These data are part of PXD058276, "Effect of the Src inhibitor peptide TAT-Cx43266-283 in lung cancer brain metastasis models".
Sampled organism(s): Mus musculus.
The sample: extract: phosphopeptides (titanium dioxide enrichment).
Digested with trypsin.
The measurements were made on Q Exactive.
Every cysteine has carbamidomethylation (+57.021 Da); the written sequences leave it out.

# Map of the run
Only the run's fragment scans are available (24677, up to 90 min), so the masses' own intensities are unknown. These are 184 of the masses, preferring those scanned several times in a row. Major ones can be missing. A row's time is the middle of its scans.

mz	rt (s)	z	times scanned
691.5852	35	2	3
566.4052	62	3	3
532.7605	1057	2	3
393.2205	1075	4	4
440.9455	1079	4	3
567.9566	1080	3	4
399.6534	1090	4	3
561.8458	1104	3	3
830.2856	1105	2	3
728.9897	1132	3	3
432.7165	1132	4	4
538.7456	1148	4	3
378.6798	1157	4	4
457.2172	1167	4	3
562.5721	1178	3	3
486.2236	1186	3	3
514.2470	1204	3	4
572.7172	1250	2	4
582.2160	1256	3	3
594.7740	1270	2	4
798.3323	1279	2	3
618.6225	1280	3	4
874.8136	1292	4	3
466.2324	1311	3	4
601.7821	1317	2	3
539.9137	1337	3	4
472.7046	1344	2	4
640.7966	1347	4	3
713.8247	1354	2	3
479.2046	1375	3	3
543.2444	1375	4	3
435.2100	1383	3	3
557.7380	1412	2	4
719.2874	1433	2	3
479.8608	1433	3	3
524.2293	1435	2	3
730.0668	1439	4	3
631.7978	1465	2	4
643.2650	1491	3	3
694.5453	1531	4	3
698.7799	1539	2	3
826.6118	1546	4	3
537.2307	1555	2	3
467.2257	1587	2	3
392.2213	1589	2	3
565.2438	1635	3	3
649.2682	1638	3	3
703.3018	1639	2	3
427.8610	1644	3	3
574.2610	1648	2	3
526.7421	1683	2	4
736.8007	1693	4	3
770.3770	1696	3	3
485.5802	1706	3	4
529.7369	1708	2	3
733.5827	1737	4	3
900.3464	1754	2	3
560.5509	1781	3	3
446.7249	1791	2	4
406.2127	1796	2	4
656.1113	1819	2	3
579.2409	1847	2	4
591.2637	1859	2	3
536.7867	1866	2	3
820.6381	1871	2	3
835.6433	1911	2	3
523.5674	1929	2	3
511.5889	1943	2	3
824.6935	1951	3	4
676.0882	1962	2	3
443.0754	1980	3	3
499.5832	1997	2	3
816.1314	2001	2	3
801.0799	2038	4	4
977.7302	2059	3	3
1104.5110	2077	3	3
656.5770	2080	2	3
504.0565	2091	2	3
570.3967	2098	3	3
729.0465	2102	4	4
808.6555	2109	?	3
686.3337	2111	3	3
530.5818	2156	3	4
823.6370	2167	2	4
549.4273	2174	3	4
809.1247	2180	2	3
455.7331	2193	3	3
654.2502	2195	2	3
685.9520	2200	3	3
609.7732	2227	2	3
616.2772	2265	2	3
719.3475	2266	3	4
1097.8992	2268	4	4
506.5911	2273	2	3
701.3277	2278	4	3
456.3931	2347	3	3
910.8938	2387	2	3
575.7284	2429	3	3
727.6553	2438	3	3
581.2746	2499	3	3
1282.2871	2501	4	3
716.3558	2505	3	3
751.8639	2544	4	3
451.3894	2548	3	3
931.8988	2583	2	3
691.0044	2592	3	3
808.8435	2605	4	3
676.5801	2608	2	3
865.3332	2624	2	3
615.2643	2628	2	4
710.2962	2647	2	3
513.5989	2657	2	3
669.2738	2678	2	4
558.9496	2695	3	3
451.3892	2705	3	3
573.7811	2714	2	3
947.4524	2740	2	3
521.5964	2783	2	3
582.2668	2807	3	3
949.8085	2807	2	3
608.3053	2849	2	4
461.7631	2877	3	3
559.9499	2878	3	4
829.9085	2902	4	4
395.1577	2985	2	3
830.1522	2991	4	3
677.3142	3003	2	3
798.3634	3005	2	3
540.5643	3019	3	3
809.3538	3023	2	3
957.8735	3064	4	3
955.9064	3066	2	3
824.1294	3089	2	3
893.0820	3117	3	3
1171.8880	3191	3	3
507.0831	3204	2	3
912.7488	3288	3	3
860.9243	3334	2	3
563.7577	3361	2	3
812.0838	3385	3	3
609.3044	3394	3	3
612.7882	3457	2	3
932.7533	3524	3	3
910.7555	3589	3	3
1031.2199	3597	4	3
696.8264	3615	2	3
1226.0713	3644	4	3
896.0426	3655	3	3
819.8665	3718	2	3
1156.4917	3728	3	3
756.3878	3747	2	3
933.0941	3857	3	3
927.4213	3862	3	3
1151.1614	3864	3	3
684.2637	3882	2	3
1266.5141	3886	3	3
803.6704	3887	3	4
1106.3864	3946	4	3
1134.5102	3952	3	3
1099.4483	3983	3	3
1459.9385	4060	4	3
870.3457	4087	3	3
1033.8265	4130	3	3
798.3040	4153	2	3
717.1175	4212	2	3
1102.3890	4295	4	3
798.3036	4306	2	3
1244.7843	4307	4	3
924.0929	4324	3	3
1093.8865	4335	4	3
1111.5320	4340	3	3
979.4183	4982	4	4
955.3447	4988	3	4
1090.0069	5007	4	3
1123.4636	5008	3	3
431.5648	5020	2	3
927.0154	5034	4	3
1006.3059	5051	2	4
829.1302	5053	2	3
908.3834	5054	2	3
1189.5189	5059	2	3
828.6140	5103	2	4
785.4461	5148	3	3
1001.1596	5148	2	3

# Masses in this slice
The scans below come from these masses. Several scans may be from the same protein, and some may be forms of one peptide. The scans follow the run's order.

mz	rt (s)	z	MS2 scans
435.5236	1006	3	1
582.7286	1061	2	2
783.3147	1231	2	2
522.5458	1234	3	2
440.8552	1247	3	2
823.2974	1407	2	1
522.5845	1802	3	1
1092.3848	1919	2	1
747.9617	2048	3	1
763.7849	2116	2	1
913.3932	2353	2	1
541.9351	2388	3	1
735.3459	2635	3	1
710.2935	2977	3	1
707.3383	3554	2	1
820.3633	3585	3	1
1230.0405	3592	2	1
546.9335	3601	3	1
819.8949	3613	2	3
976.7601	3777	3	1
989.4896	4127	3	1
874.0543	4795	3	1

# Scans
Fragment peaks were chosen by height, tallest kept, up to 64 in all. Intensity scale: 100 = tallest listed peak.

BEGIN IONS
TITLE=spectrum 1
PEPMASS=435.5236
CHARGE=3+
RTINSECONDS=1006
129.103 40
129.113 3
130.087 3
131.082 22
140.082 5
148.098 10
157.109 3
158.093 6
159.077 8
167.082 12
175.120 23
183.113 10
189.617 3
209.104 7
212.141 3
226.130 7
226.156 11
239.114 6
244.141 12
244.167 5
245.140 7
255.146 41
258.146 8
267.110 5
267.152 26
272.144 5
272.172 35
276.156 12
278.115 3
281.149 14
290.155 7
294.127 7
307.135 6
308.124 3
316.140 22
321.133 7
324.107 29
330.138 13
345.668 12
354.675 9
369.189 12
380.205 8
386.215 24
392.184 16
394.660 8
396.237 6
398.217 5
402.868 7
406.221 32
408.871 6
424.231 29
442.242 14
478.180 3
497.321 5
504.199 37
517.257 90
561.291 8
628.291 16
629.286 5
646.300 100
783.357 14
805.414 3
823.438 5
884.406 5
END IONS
Match: RS[Phospho]PTHEMNPR [99%]
Peak labels: 129.113 = a1, 157.109 = y1-H2O, 158.093 = y1-NH3, 175.120 = y1, 226.130 = b2-H3PO4, 239.114 = internal-TH, 255.146 = y2-NH3, 267.110 = internal-HE, 272.172 = y2, 281.149 = b5-H3PO4^2+, 321.133 = b5-H2O^2+, 324.107 = b2, 330.138 = b5^2+, 345.668 = b6-H3PO4^2+, 369.189 = y3-NH3, 386.215 = y3, 392.184 = y6^2+, 394.660 = b6^2+, 402.868 = precursor-H3PO4^3+, 424.231 = b4-H3PO4, 504.199 = b4-H2O, 517.257 = y4, 561.291 = b5-H3PO4, 628.291 = y5-H2O, 646.300 = y5, 783.357 = y6, 884.406 = y7

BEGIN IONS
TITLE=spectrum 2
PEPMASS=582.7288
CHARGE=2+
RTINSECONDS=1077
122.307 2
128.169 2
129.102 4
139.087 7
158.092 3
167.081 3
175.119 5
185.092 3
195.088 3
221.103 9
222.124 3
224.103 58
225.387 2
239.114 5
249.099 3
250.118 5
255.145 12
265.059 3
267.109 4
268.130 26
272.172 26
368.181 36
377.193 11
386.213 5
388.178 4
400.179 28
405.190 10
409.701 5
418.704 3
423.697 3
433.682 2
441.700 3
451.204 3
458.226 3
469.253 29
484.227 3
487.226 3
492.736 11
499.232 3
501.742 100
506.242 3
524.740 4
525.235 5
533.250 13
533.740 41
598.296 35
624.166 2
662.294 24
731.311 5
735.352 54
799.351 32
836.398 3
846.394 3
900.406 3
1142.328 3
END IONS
Relative to scan 1, the neutral mass is about 140.11 Da lighter. Shared peaks include that scan's y1, y2 and y3.
Match: S[Phospho]PTHEM[Oxidation]NPR [98%]
Peak labels: 158.092 = y1-NH3, 167.081 = b2-H3PO4, 175.119 = y1, 255.145 = y2-NH3, 265.059 = b2, 268.130 = b3-H3PO4, 272.172 = y2, 368.181 = y6-CH4SO^2+, 386.213 = y3, 400.179 = y6^2+, 405.190 = b4-H3PO4, 441.700 = y7-H2O^2+, 469.253 = y4-CH4SO, 499.232 = y8^2+, 533.250 = y4, 533.740 = precursor-H3PO4^2+, 598.296 = y5-CH4SO, 662.294 = y5, 735.352 = y6-CH4SO, 799.351 = y6, 836.398 = y7-CH4SO, 900.406 = y7

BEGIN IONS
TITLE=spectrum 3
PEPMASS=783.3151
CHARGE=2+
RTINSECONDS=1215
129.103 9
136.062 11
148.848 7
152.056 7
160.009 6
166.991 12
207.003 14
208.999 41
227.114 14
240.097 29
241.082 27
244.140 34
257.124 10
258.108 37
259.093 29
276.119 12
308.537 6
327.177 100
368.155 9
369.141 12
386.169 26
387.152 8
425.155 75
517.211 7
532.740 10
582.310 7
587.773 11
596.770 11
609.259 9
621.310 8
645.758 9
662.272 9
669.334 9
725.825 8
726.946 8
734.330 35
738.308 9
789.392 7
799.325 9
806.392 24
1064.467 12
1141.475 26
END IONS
Match: SRT[Phospho]PSASHEEQQE [98%]
Peak labels: 227.114 = b2-NH3, 244.140 = b2, 257.124 = internal-QQ, 258.108 = y2-H2O, 259.093 = y2-NH3, 276.119 = y2, 327.177 = b3-H3PO4, 386.169 = y3-H2O, 387.152 = y3-NH3, 425.155 = b3, 517.211 = b9^2+, 532.740 = b10-H3PO4^2+, 582.310 = b6-H3PO4, 596.770 = b11-H3PO4^2+, 645.758 = b11^2+, 662.272 = y5, 669.334 = b7-H3PO4, 734.330 = precursor-H3PO4^2+, 799.325 = y6, 806.392 = b8-H3PO4, 1064.467 = b10-H3PO4, 1141.475 = y10

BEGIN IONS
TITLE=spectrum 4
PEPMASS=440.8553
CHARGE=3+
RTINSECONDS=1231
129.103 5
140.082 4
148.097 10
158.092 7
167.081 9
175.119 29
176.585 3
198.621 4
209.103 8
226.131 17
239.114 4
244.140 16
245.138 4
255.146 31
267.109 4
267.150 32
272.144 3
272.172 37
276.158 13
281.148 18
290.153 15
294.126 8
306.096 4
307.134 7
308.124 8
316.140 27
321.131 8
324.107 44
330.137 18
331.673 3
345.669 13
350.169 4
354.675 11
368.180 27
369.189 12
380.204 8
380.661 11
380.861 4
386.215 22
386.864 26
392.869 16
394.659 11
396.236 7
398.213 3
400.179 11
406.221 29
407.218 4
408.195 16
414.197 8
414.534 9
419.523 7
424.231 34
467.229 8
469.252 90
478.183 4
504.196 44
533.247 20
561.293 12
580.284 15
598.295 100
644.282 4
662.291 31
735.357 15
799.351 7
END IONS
Against scan 1, this peptide measures about 16.00 Da heavier. The peaks in common include scan 1's b2, b5^2+, b6^2+, y1, y2 and y3. Moved by the same mass, divided by the ion's charge: scan 1's y4 to 533.247, y5 to 662.291, y6 to 799.351, y6^2+ to 400.179.
Match: RS[Phospho]PTHEM[Oxidation]NPR [95%]
Peak labels: 158.092 = y1-NH3, 175.119 = y1, 226.131 = b2-H3PO4, 239.114 = internal-TH, 255.146 = y2-NH3, 267.109 = internal-HE, 272.172 = y2, 281.148 = b5-H3PO4^2+, 306.096 = b2-H2O, 321.131 = b5-H2O^2+, 324.107 = b2, 330.137 = b5^2+, 345.669 = b6-H3PO4^2+, 368.180 = y6-CH4SO^2+, 369.189 = y3-NH3, 386.215 = y3, 394.659 = b6^2+, 400.179 = y6^2+, 408.195 = precursor-H3PO4^3+, 419.523 = precursor-CH4SO^3+, 424.231 = b4-H3PO4, 469.252 = y4-CH4SO, 504.196 = b4-H2O, 533.247 = y4, 561.293 = b5-H3PO4, 598.295 = y5-CH4SO, 644.282 = y5-H2O, 662.291 = y5, 735.357 = y6-CH4SO, 799.351 = y6

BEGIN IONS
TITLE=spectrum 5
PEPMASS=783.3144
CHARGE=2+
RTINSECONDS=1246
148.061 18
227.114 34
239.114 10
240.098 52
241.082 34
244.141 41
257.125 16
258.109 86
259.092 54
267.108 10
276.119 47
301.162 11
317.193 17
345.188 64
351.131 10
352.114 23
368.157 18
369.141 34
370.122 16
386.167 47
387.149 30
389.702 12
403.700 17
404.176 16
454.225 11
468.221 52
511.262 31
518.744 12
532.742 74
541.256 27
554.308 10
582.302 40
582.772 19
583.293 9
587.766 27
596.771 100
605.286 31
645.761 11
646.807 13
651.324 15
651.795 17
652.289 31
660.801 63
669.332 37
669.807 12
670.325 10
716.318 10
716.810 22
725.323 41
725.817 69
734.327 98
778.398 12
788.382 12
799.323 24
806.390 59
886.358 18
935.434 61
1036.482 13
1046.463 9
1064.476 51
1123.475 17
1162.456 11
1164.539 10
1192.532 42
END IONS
The same precursor as scan 3. A modification may sit on another residue here, which would move the fragments between the two sites. Shared peaks include that scan's b2, b11^2+, y2 and y6.
Match: SRTPS[Phospho]ASHEEQQE [95%]
Peak labels: 148.061 = y1, 227.114 = b2-NH3, 239.114 = internal-HE-CO, 244.141 = b2, 257.125 = internal-QQ, 258.109 = y2-H2O, 259.092 = y2-NH3, 267.108 = internal-HE, 276.119 = y2, 317.193 = a3, 345.188 = b3, 386.167 = y3-H2O, 387.149 = y3-NH3, 403.700 = b8-H3PO4^2+, 404.176 = y3, 468.221 = b9-H3PO4^2+, 511.262 = b5-H3PO4, 532.742 = b10-H3PO4^2+, 582.302 = b6-H3PO4, 596.771 = b11-H3PO4^2+, 645.761 = b11^2+, 660.801 = b12-H3PO4^2+, 669.332 = b7-H3PO4, 734.327 = precursor-H3PO4^2+, 799.323 = y6, 806.390 = b8-H3PO4, 886.358 = y7, 935.434 = b9-H3PO4, 1064.476 = b10-H3PO4, 1123.475 = y10-H3PO4, 1162.456 = b10, 1192.532 = b11-H3PO4

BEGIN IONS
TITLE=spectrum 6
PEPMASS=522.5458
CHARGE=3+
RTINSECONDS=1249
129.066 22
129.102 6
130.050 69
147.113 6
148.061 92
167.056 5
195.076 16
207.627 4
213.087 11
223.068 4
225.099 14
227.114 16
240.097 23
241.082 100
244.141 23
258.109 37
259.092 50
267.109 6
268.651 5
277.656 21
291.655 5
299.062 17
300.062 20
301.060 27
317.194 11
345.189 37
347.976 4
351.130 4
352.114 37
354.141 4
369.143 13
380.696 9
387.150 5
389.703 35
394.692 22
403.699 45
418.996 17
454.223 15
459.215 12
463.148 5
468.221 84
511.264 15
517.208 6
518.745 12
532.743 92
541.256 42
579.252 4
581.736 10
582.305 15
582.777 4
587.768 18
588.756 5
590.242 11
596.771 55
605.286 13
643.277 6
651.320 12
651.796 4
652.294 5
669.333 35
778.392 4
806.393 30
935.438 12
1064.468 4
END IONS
Same neutral mass as scan 5, at another charge and at about the same time. Shared peaks include that scan's b2, b3 and y1.
Match: SRTPS[Phospho]ASHEEQQE [85%]; or SRTPSAS[Phospho]HEEQQE [10%]
Too few site-determining ions to place the modification firmly.
Peak labels (top candidate): 130.050 = y1-H2O, 148.061 = y1, 225.099 = internal-SH, 227.114 = b2-NH3, 244.141 = b2, 258.109 = y2-H2O, 259.092 = y2-NH3, 267.109 = internal-HE, 291.655 = b6-H3PO4^2+, 317.194 = a3, 345.189 = b3, 354.141 = internal-SHE, 387.150 = y3-NH3, 403.699 = b8-H3PO4^2+, 468.221 = b9-H3PO4^2+, 511.264 = b5-H3PO4, 517.208 = b9^2+, 532.743 = b10-H3PO4^2+, 581.736 = b10^2+, 582.305 = b6-H3PO4, 596.771 = b11-H3PO4^2+, 669.333 = b7-H3PO4, 806.393 = b8-H3PO4, 935.438 = b9-H3PO4, 1064.468 = b10-H3PO4

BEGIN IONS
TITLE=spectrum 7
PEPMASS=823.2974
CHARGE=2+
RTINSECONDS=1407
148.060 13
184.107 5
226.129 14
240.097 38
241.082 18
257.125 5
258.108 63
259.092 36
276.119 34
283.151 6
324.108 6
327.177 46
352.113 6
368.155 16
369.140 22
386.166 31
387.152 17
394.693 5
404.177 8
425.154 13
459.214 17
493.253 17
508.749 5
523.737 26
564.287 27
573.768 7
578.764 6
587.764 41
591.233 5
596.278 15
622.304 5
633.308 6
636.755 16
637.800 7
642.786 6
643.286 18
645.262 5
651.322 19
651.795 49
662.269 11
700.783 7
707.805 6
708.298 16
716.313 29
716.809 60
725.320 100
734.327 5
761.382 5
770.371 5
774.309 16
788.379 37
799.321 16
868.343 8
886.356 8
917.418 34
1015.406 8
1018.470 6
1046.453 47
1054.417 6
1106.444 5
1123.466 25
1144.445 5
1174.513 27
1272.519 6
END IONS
Match: S[Phospho]RTPSAS[Phospho]HEEQQE [45%]; or S[Phospho]RTPS[Phospho]ASHEEQQE [45%]
Too few site-determining ions to place the modification firmly.
Peak labels (top candidate): 148.060 = y1, 226.129 = b2-H3PO4, 258.108 = y2-H2O, 259.092 = y2-NH3, 276.119 = y2, 324.108 = b2, 327.177 = b3-H3PO4, 386.166 = y3-H2O, 387.152 = y3-NH3, 404.177 = y3, 425.154 = b3, 591.233 = b5-H2O, 636.755 = b11-H3PO4^2+, 662.269 = y5, 700.783 = b12-H3PO4^2+, 774.309 = precursor-H3PO4^2+, 799.321 = y6, 868.343 = y7-H3PO4, 886.356 = b8-H3PO4, 1015.406 = b9-H3PO4, 1123.466 = y10-H3PO4, 1144.445 = b10-H3PO4

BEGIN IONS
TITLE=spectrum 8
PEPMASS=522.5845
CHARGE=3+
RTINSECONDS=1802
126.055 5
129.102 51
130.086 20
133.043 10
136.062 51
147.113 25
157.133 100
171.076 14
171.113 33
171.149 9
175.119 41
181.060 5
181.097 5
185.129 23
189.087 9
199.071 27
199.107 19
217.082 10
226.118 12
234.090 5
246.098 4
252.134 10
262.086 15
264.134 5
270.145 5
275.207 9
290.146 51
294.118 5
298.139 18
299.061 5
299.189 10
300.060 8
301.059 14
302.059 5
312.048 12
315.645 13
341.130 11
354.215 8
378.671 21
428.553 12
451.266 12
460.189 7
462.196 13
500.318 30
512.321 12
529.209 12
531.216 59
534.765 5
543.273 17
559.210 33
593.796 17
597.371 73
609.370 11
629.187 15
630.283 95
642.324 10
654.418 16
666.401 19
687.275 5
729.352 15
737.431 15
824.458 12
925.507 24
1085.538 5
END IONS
Match: ALPTCTSAS[Phospho]PPQKK [95%]
Peak labels: 129.102 = y1-H2O, 130.086 = y1-NH3, 133.043 = imm. C(cam), 147.113 = y1, 157.133 = a2, 185.129 = b2, 275.207 = y2, 299.189 = y5^2+, 354.215 = internal-PQK, 451.266 = internal-PPQK, 500.318 = y4, 543.273 = y10-H3PO4^2+, 593.796 = y11-H3PO4^2+, 597.371 = y5, 642.324 = y12-H3PO4^2+, 737.431 = y7-H3PO4, 824.458 = y8-H3PO4, 925.507 = y9-H3PO4, 1085.538 = y10-H3PO4

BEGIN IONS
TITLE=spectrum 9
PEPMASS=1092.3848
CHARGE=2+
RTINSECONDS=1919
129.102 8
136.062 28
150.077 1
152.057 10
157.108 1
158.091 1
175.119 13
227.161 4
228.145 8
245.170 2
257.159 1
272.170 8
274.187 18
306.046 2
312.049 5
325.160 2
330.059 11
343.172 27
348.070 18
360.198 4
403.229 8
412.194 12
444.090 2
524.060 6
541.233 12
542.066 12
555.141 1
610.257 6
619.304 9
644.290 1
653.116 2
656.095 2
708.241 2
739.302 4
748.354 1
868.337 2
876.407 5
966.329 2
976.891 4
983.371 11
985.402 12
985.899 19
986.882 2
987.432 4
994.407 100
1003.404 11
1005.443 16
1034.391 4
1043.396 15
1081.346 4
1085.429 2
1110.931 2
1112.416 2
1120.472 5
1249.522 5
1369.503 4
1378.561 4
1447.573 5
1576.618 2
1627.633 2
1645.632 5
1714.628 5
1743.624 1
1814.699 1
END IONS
Match: RADS[Phospho]ES[Phospho]EEDEQESEEVR [99%]
Peak labels: 157.108 = y1-H2O, 158.091 = y1-NH3, 175.119 = y1, 228.145 = b2, 257.159 = y2-NH3, 274.187 = y2, 325.160 = b3-H2O, 343.172 = b3, 403.229 = y3, 412.194 = b4-H3PO4, 541.233 = b5-H3PO4, 619.304 = y5, 748.354 = y6, 876.407 = y7, 987.432 = y8-H2O, 1005.443 = y8, 1043.396 = precursor-H3PO4^2+, 1081.346 = b9-H3PO4, 1120.472 = y9, 1249.522 = y10, 1378.561 = y11, 1447.573 = y12-H3PO4, 1576.618 = y13-H3PO4, 1743.624 = y14-H3PO4

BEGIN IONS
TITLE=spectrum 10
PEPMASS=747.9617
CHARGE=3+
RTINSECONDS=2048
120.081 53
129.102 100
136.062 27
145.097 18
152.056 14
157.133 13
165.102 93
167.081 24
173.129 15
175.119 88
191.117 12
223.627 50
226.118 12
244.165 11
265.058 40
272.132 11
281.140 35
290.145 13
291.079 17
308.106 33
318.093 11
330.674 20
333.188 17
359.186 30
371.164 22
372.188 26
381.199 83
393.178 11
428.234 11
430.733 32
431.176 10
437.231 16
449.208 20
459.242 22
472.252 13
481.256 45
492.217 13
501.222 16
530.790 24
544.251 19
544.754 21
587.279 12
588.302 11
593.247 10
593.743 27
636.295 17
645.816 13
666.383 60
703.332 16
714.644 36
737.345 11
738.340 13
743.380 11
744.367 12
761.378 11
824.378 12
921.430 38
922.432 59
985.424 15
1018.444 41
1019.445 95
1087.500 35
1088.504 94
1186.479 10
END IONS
Match: unidentified

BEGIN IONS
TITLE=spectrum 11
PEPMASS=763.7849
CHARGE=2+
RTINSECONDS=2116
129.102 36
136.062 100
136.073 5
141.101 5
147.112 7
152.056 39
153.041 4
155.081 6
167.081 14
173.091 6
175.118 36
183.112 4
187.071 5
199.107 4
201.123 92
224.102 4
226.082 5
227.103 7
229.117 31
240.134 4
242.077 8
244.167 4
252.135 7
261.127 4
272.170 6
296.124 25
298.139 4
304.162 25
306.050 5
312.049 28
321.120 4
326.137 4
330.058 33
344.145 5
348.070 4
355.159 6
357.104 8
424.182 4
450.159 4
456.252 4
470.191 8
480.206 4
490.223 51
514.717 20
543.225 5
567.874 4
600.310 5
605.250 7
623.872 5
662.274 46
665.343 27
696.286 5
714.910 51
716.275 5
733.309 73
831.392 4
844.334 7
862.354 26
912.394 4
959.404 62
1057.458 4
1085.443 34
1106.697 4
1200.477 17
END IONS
Match: DLDGS[Phospho]PEAGDGEER [99%]
Peak labels: 175.118 = y1, 187.071 = internal-GE, 199.107 = internal-PE-CO, 201.123 = a2, 227.103 = internal-PE, 229.117 = b2, 298.139 = internal-PEA, 304.162 = y2, 326.137 = b3-H2O, 344.145 = b3, 355.159 = internal-PEAG, 470.191 = b5-H3PO4, 480.206 = y9^2+, 490.223 = y4, 514.717 = y10-H3PO4^2+, 543.225 = y11-H3PO4^2+, 605.250 = y5, 662.274 = y6, 696.286 = b7-H3PO4, 716.275 = y7-NH3, 733.309 = y7, 844.334 = y8-H2O, 862.354 = y8, 959.404 = y9, 1085.443 = y11-H3PO4, 1200.477 = y12-H3PO4

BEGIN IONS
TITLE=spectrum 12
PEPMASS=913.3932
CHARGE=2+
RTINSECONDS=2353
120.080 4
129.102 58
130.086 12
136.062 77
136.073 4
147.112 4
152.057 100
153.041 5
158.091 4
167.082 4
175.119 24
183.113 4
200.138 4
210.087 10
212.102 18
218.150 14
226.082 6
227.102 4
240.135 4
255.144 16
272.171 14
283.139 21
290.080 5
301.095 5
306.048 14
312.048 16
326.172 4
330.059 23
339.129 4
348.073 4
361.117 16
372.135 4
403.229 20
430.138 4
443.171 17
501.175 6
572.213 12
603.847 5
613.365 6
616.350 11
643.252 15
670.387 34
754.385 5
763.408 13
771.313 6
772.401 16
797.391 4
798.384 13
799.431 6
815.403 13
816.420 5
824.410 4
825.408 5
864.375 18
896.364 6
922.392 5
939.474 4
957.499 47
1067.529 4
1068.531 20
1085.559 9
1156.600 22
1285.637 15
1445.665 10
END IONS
Match: AAS[Phospho]ACEAQGTEGPLGQAK [99%]
Peak labels: 129.102 = y1-H2O, 130.086 = y1-NH3, 147.112 = y1, 200.138 = y2-H2O, 212.102 = b3-H3PO4, 218.150 = y2, 283.139 = b4-H3PO4, 361.117 = internal-ACE, 403.229 = y4, 443.171 = b5-H3PO4, 572.213 = b6-H3PO4, 613.365 = y6, 643.252 = b7-H3PO4, 670.387 = y7, 771.313 = b8-H3PO4, 799.431 = y8, 957.499 = y10, 1068.531 = y11-NH3, 1085.559 = y11, 1156.600 = y12, 1285.637 = y13, 1445.665 = y14

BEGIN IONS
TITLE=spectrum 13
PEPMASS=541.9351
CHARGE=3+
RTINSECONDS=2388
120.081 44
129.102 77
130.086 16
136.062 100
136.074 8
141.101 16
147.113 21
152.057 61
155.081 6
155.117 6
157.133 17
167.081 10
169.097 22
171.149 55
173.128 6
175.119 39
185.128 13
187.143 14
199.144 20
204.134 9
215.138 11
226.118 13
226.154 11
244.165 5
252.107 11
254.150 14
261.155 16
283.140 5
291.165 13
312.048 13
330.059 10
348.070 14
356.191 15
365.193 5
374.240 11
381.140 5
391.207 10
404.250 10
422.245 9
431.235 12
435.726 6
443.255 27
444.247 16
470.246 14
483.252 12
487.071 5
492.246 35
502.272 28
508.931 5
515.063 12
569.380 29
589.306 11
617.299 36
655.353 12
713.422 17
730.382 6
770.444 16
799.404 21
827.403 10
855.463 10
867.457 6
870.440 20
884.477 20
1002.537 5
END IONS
Match: SAS[Phospho]KPAFSINHLSGK [50%]; or S[Phospho]ASKPAFSINHLSGK [40%]
Too few site-determining ions to place the modification firmly.
Peak labels (top candidate): 120.081 = imm. F, 129.102 = y1-H2O, 130.086 = y1-NH3, 147.113 = y1, 204.134 = y2, 291.165 = y3, 356.191 = b4-H3PO4, 404.250 = y4, 655.353 = y6, 855.463 = y8, 1002.537 = y9

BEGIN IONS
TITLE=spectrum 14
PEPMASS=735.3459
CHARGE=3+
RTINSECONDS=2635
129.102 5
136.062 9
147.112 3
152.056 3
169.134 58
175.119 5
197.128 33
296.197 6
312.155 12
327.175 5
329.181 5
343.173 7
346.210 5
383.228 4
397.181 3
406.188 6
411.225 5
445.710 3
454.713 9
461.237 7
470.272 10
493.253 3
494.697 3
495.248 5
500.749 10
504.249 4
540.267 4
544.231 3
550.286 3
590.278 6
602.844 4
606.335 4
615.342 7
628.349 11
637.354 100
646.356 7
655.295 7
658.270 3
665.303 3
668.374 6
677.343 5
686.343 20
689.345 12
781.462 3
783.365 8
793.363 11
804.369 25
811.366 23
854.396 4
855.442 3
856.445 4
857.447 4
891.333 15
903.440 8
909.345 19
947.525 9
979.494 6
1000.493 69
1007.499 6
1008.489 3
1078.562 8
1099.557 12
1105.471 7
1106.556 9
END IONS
Match: GREPSS[Phospho]SQPVVPVDVEDQAK [45%]; or GREPS[Phospho]SSQPVVPVDVEDQAK [40%]; or GREPSSS[Phospho]QPVVPVDVEDQAK [10%]
Too few site-determining ions to place the modification firmly.
Peak labels (top candidate): 129.102 = y1-H2O, 147.112 = y1, 169.134 = internal-PV-CO, 197.128 = internal-PV, 296.197 = internal-PVV, 312.155 = internal-PVD, 329.181 = y3-NH3, 343.173 = b3, 346.210 = y3, 406.188 = b8-H3PO4^2+, 411.225 = internal-VPVD, 454.713 = b9-H3PO4^2+, 461.237 = y4, 494.697 = b9-H2O^2+, 500.749 = y9^2+, 504.249 = b10-H3PO4^2+, 540.267 = internal-PVDVE, 544.231 = b10-H2O^2+, 550.286 = y10^2+, 590.278 = y5, 655.295 = internal-PVDVED, 689.345 = y6, 804.369 = y7, 811.366 = b8-H3PO4, 891.333 = b8-H2O, 903.440 = y8, 909.345 = b8, 1000.493 = y9, 1007.499 = b10-H3PO4, 1099.557 = y10, 1105.471 = b10, 1106.556 = b11-H3PO4

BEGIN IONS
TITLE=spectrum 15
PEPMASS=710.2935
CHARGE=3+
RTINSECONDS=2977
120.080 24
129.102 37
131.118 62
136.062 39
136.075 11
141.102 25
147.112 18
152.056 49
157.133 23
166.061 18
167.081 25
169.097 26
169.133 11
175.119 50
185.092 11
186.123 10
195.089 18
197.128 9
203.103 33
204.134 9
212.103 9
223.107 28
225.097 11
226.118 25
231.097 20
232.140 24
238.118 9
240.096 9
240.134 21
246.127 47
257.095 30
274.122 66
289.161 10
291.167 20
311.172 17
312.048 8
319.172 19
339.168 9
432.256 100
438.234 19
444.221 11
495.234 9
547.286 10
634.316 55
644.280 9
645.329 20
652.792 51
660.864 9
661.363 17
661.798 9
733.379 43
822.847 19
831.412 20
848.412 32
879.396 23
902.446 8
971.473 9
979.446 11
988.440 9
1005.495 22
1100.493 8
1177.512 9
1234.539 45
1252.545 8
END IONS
Match: ICIGESHGS[Phospho]EMDVSDLGSR [85%]; or ICIGES[Phospho]HGSEMDVSDLGSR [15%]
Too few site-determining ions to place the modification firmly.
Peak labels (top candidate): 175.119 = y1, 246.127 = a2, 274.122 = b2, 319.172 = y3, 432.256 = y4, 547.286 = y5, 634.316 = y6, 733.379 = y7, 822.847 = y16-H3PO4^2+, 848.412 = y8, 879.396 = y17-H3PO4^2+, 979.446 = y9, 1177.512 = y11-H3PO4, 1234.539 = y12-H3PO4

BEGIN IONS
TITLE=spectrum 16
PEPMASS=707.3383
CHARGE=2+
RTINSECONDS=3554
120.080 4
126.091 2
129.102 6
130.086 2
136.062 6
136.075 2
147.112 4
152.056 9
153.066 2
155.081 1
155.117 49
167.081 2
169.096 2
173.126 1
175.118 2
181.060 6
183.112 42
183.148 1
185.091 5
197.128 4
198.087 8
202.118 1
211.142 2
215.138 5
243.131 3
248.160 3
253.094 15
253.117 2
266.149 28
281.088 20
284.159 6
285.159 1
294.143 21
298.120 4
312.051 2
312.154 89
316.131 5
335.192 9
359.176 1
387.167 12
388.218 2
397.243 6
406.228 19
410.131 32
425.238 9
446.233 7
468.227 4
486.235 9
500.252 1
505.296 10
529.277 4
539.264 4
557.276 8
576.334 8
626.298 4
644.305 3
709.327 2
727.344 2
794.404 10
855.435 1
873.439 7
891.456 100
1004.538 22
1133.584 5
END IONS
Match: S[Phospho]IELPSMAVASTK [99%]
Peak labels: 129.102 = y1-H2O, 130.086 = y1-NH3, 147.112 = y1, 167.081 = internal-PS-H2O, 183.112 = b2-H3PO4, 183.148 = internal-LP-CO, 185.091 = internal-PS, 211.142 = internal-LP, 215.138 = internal-IE-CO, 243.131 = internal-IE, 248.160 = y2, 253.094 = a2, 281.088 = b2, 298.120 = internal-PSM-H2O, 312.154 = b3-H3PO4, 316.131 = internal-PSM, 335.192 = y3, 387.167 = internal-PSMA, 388.218 = y4-H2O, 406.228 = y4, 410.131 = b3, 425.238 = b4-H3PO4, 446.233 = y9^2+, 486.235 = internal-PSMAV, 505.296 = y5, 557.276 = internal-PSMAVA, 576.334 = y6, 794.404 = y8, 873.439 = y9-H2O, 891.456 = y9, 1004.538 = y10, 1133.584 = y11

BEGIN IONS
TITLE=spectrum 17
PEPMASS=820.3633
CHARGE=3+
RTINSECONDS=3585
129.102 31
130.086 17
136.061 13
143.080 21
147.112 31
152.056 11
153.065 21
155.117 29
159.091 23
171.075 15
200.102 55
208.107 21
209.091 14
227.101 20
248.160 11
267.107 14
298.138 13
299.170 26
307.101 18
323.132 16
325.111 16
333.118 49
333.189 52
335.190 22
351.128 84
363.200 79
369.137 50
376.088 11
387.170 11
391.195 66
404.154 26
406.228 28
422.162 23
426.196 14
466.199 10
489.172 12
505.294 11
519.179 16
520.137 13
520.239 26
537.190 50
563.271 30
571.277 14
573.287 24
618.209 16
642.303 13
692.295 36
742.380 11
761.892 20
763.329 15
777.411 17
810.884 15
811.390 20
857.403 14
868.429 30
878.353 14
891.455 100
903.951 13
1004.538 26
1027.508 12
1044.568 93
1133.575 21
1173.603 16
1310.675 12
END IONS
Match: [Gln->pyro-Glu]-QS[Phospho]STADAPEAQHEPGITITEWK [40%]; or [Gln->pyro-Glu]-QSS[Phospho]TADAPEAQHEPGITITEWK [35%]; or [Gln->pyro-Glu]-QSST[Phospho]ADAPEAQHEPGITITEWK [15%]
Too few site-determining ions to place the modification firmly.
Peak labels (top candidate): 129.102 = y1-H2O, 130.086 = y1-NH3, 147.112 = y1, 159.091 = imm. W, 298.138 = internal-APE, 333.189 = y2, 369.137 = b4-H3PO4, 426.196 = internal-PEAQ, 466.199 = internal-EAQH, 520.137 = b5-H2O, 563.271 = y4, 692.295 = internal-PEAQHE, 777.411 = y6, 811.390 = y14-NH3^2+, 868.429 = y15^2+, 903.951 = y16^2+, 1044.568 = y9, 1173.603 = y10, 1310.675 = y11

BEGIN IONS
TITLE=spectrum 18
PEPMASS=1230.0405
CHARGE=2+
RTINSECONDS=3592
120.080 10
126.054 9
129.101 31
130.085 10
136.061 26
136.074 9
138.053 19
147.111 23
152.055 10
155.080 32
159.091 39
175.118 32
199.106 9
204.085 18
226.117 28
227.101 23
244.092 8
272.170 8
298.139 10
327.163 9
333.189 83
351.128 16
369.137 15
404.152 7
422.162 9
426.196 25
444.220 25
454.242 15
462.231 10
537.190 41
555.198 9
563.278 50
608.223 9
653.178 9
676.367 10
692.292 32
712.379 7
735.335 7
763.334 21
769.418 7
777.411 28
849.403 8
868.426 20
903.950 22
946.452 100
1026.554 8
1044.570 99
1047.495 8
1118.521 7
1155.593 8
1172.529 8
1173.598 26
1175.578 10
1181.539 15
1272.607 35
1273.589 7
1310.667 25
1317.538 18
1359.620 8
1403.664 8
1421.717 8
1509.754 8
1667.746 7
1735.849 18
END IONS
Match: [Gln->pyro-Glu]-QS[Phospho]STADAPEAQHEPGITITEWK [45%]; or [Gln->pyro-Glu]-QSS[Phospho]TADAPEAQHEPGITITEWK [45%]; or [Gln->pyro-Glu]-QSST[Phospho]ADAPEAQHEPGITITEWK [10%]
Too few site-determining ions to place the modification firmly.
Peak labels (top candidate): 129.101 = y1-H2O, 130.085 = y1-NH3, 147.111 = y1, 155.080 = internal-PG, 159.091 = imm. W, 199.106 = internal-PE-CO, 227.101 = internal-PE, 298.139 = internal-APE, 333.189 = y2, 369.137 = b4-H3PO4, 426.196 = internal-PEAQ, 444.220 = y3-H2O, 462.231 = y3, 555.198 = b6-H3PO4, 563.278 = y4, 653.178 = b6, 676.367 = y5, 692.292 = internal-PEAQHE, 777.411 = y6, 868.426 = y15^2+, 903.950 = y16^2+, 1026.554 = y9-H2O, 1044.570 = y9, 1047.495 = y19^2+, 1155.593 = y10-H2O, 1173.598 = y10, 1310.667 = y11, 1317.538 = b13-H3PO4, 1421.717 = y12-NH3, 1509.754 = y13, 1735.849 = y15

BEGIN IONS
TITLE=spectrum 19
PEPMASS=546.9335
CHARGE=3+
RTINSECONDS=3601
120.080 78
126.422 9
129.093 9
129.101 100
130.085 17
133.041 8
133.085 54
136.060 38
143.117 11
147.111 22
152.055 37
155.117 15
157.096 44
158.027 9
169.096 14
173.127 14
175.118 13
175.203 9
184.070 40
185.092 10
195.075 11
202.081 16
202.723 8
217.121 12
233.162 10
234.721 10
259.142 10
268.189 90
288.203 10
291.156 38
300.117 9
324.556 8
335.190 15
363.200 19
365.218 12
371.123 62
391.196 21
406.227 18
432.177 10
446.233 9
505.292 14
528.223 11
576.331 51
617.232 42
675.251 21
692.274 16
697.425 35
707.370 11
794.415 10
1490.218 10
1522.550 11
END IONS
Compared with scan 16, the neutral mass is about 225.12 Da heavier. The peaks in common include that scan's y1, y3, y4, y5, y6 and y9^2+.
Match: QPS[Phospho]IELPSMAVASTK [95%]
Peak labels: 129.101 = y1-H2O, 130.085 = y1-NH3, 147.111 = y1, 335.190 = y3, 406.227 = y4, 446.233 = y9^2+, 505.292 = y5, 576.331 = y6, 617.232 = b5-H2O, 707.370 = y7

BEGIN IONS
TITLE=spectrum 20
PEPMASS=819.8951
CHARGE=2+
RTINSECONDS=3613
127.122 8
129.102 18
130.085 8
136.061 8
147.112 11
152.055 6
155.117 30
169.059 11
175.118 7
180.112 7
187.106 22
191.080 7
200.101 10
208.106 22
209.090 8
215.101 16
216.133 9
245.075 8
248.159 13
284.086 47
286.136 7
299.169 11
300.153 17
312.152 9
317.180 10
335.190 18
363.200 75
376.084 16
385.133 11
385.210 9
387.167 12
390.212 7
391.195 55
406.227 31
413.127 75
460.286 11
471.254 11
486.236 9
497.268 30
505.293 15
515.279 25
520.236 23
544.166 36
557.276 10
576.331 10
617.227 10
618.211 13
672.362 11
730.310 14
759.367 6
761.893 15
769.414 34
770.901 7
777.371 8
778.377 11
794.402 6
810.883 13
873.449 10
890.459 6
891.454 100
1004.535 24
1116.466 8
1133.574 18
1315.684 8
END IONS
Same neutral mass as scan 19, at another charge and at about the same time. The peaks in common include that scan's y1, y3, y4, y5 and y6.
Match: QPS[Phospho]IELPSMAVASTK [99%]
Peak labels: 129.102 = y1-H2O, 130.085 = y1-NH3, 147.112 = y1, 208.106 = b2-H2O, 209.090 = b2-NH3, 248.159 = y2, 317.180 = y3-H2O, 335.190 = y3, 376.084 = b3-NH3, 387.167 = internal-PSMA, 406.227 = y4, 486.236 = internal-PSMAV, 505.293 = y5, 576.331 = y6, 617.227 = b5-H2O, 618.211 = b5-NH3, 730.310 = b6-H2O, 770.901 = precursor-H3PO4^2+, 777.371 = y8-NH3, 794.402 = y8, 810.883 = precursor-H2O^2+, 873.449 = y9-H2O, 891.454 = y9, 1004.535 = y10, 1116.466 = b10-H2O, 1133.574 = y11, 1315.684 = y13-H3PO4

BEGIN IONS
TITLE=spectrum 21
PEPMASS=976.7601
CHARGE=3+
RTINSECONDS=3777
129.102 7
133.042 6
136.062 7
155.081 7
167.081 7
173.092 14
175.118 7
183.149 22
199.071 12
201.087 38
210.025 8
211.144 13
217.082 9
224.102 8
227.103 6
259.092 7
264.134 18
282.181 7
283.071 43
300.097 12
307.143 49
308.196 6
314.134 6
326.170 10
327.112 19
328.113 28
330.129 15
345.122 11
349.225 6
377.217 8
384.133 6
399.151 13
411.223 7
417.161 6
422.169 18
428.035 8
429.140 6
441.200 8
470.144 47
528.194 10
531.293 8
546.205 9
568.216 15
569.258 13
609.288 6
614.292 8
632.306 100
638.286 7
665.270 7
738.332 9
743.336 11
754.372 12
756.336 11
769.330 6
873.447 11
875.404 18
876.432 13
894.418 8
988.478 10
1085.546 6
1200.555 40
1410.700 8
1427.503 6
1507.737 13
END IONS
Match: AEESEPLPSCPGS[Phospho]PPLPDDLQPLDCK [75%]; or AEESEPLPS[Phospho]CPGSPPLPDDLQPLDCK [20%]
Too few site-determining ions to place the modification firmly.
Peak labels (top candidate): 129.102 = y1-H2O, 133.042 = imm. C(cam), 155.081 = internal-PG, 173.092 = a2, 183.149 = internal-PL-CO, 199.071 = internal-ES-H2O, 201.087 = b2, 211.144 = internal-PL, 217.082 = internal-ES, 227.103 = internal-EP, 259.092 = internal-EE, 307.143 = y2, 308.196 = internal-PLP, 314.134 = internal-SEP, 326.170 = internal-LPD, 327.112 = internal-PSC-H2O, 328.113 = internal-PDD, 330.129 = b3, 345.122 = internal-PSC, 399.151 = b4-H2O, 417.161 = b4, 422.169 = y3, 441.200 = internal-LPDD, 528.194 = b5-H2O, 546.205 = b5, 569.258 = internal-PDDLQ, 614.292 = y5-H2O, 632.306 = y5, 738.332 = b7-H2O, 743.336 = y6-NH3, 754.372 = y13^2+, 756.336 = b7, 873.447 = y7, 988.478 = y8, 1200.555 = y10, 1410.700 = y12, 1507.737 = y13

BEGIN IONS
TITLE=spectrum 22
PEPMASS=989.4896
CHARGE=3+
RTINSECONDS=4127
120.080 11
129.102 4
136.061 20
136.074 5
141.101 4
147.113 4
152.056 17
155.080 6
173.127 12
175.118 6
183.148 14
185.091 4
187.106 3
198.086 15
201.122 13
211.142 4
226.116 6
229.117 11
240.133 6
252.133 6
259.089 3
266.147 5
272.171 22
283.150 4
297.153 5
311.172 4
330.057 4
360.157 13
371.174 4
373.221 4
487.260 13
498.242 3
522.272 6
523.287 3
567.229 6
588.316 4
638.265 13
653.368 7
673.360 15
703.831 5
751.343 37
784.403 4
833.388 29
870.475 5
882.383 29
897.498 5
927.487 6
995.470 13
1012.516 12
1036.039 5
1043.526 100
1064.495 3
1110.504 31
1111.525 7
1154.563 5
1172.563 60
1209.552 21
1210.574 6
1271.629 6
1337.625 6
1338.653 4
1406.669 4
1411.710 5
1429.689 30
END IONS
Match: RGS[Phospho]SVALMLDVQSLGTVEPICSVNTPR [60%]; or RGSS[Phospho]VALMLDVQSLGTVEPICSVNTPR [35%]
Too few site-determining ions to place the modification firmly.
Peak labels (top candidate): 173.127 = internal-SL-CO, 175.118 = y1, 183.148 = internal-PI-CO, 187.106 = internal-SV, 201.122 = internal-SL, 211.142 = internal-PI, 229.117 = internal-LD, 272.171 = y2, 283.150 = b3-H3PO4, 360.157 = internal-MLD, 371.174 = internal-PIC, 373.221 = y3, 487.260 = y4, 498.242 = b9^2+, 522.272 = y9^2+, 567.229 = b5, 638.265 = b6, 653.368 = b7-H3PO4, 673.360 = y6, 703.831 = b13-H2O^2+, 751.343 = b7, 784.403 = b8-H3PO4, 833.388 = y7, 882.383 = b8, 897.498 = b9-H3PO4, 995.470 = b9, 1012.516 = b10-H3PO4, 1043.526 = y9, 1110.504 = b10, 1154.563 = y10-H2O, 1172.563 = y10, 1209.552 = b11, 1271.629 = y11, 1337.625 = b12, 1406.669 = b13-H2O, 1411.710 = y13-H2O, 1429.689 = y13

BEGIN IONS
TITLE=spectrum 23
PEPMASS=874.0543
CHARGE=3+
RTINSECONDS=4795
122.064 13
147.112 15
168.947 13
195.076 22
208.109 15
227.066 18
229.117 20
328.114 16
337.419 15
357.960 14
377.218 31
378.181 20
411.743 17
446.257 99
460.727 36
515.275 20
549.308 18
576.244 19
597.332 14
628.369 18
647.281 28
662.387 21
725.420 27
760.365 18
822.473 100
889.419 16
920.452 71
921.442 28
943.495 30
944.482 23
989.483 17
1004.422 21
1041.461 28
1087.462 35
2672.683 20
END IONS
Match: T[Phospho]PSPLALEDTVELSS[Phospho]PPLS[Phospho]PTTK [45%]; or TPS[Phospho]PLALEDTVELSS[Phospho]PPLS[Phospho]PTTK [30%]; or T[Phospho]PSPLALEDTVELS[Phospho]SPPLS[Phospho]PTTK [5%]; or TPS[Phospho]PLALEDTVELS[Phospho]SPPLS[Phospho]PTTK [5%]
Too few site-determining ions to place the modification firmly.
Peak labels (top candidate): 147.112 = y1, 229.117 = internal-VE, 411.743 = y8-H3PO4^2+, 446.257 = y4, 460.727 = y8^2+, 515.275 = y5-H3PO4, 549.308 = b6-H3PO4, 576.244 = b5, 628.369 = y6-H3PO4, 647.281 = b6, 662.387 = b7-H3PO4, 725.420 = y7-H3PO4, 760.365 = b7, 822.473 = y8-H3PO4, 889.419 = b8, 920.452 = y8, 989.483 = y9-H3PO4, 1004.422 = b9, 1087.462 = y9

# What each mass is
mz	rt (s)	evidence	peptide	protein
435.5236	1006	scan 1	RS[Phospho]PTHEMNPR	Opalin
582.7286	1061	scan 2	S[Phospho]PTHEM[Oxidation]NPR	Opalin
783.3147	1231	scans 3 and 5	SRT[Phospho]PSASHEEQQE	Sgta
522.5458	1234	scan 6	SRTPS[Phospho]ASHEEQQE (site uncertain)	Sgta
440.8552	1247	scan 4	RS[Phospho]PTHEM[Oxidation]NPR	Opalin
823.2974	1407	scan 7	S[Phospho]RTPSAS[Phospho]HEEQQE (site uncertain)	Sgta
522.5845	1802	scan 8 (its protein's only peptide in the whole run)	ALPTCTSAS[Phospho]PPQKK	Tp53 (rests on one peptide)
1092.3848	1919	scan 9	RADS[Phospho]ES[Phospho]EEDEQESEEVR	Splicing factor C9orf78 homolog (Q3TQI7)
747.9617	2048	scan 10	not assigned	-
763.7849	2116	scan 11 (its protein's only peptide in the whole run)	DLDGS[Phospho]PEAGDGEER	Znhit6 (rests on one peptide)
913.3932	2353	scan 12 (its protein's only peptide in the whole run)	AAS[Phospho]ACEAQGTEGPLGQAK	Myo9a (rests on one peptide)
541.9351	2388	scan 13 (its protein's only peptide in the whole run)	SAS[Phospho]KPAFSINHLSGK (site uncertain)	Sun1 (rests on one peptide)
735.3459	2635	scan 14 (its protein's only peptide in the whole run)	GREPSS[Phospho]SQPVVPVDVEDQAK (site uncertain)	Pbxip1 (rests on one peptide)
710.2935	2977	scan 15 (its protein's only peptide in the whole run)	ICIGESHGS[Phospho]EMDVSDLGSR (site uncertain)	Sigirr (rests on one peptide)
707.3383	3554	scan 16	S[Phospho]IELPSMAVASTK	Lsp1
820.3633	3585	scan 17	[Gln->pyro-Glu]-QS[Phospho]STADAPEAQHEPGITITEWK (site uncertain)	Phkb
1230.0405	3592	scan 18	[Gln->pyro-Glu]-QS[Phospho]STADAPEAQHEPGITITEWK (site uncertain)	Phkb
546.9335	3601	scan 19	QPS[Phospho]IELPSMAVASTK	Lsp1
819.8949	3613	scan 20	QPS[Phospho]IELPSMAVASTK	Lsp1
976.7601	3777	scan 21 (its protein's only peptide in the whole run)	AEESEPLPSCPGS[Phospho]PPLPDDLQPLDCK (site uncertain)	Supt7l (rests on one peptide)
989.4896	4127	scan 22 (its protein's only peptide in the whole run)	RGS[Phospho]SVALMLDVQSLGTVEPICSVNTPR (site uncertain)	Ptpn7 (rests on one peptide)
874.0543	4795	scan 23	T[Phospho]PSPLALEDTVELSS[Phospho]PPLS[Phospho]PTTK (site uncertain)	Lsp1

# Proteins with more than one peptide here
- Scans 1, 2 and 4: 2 peptides of Opalin (Opalin, Q7M750). These scans cover residues 89-98 of its 143 residues.
- Scans 16, 19, 20 and 23: 3 peptides of Lymphocyte-specific protein 1 (Lsp1, P19973). These scans cover residues 166-188 and 241-255 of its 330 residues.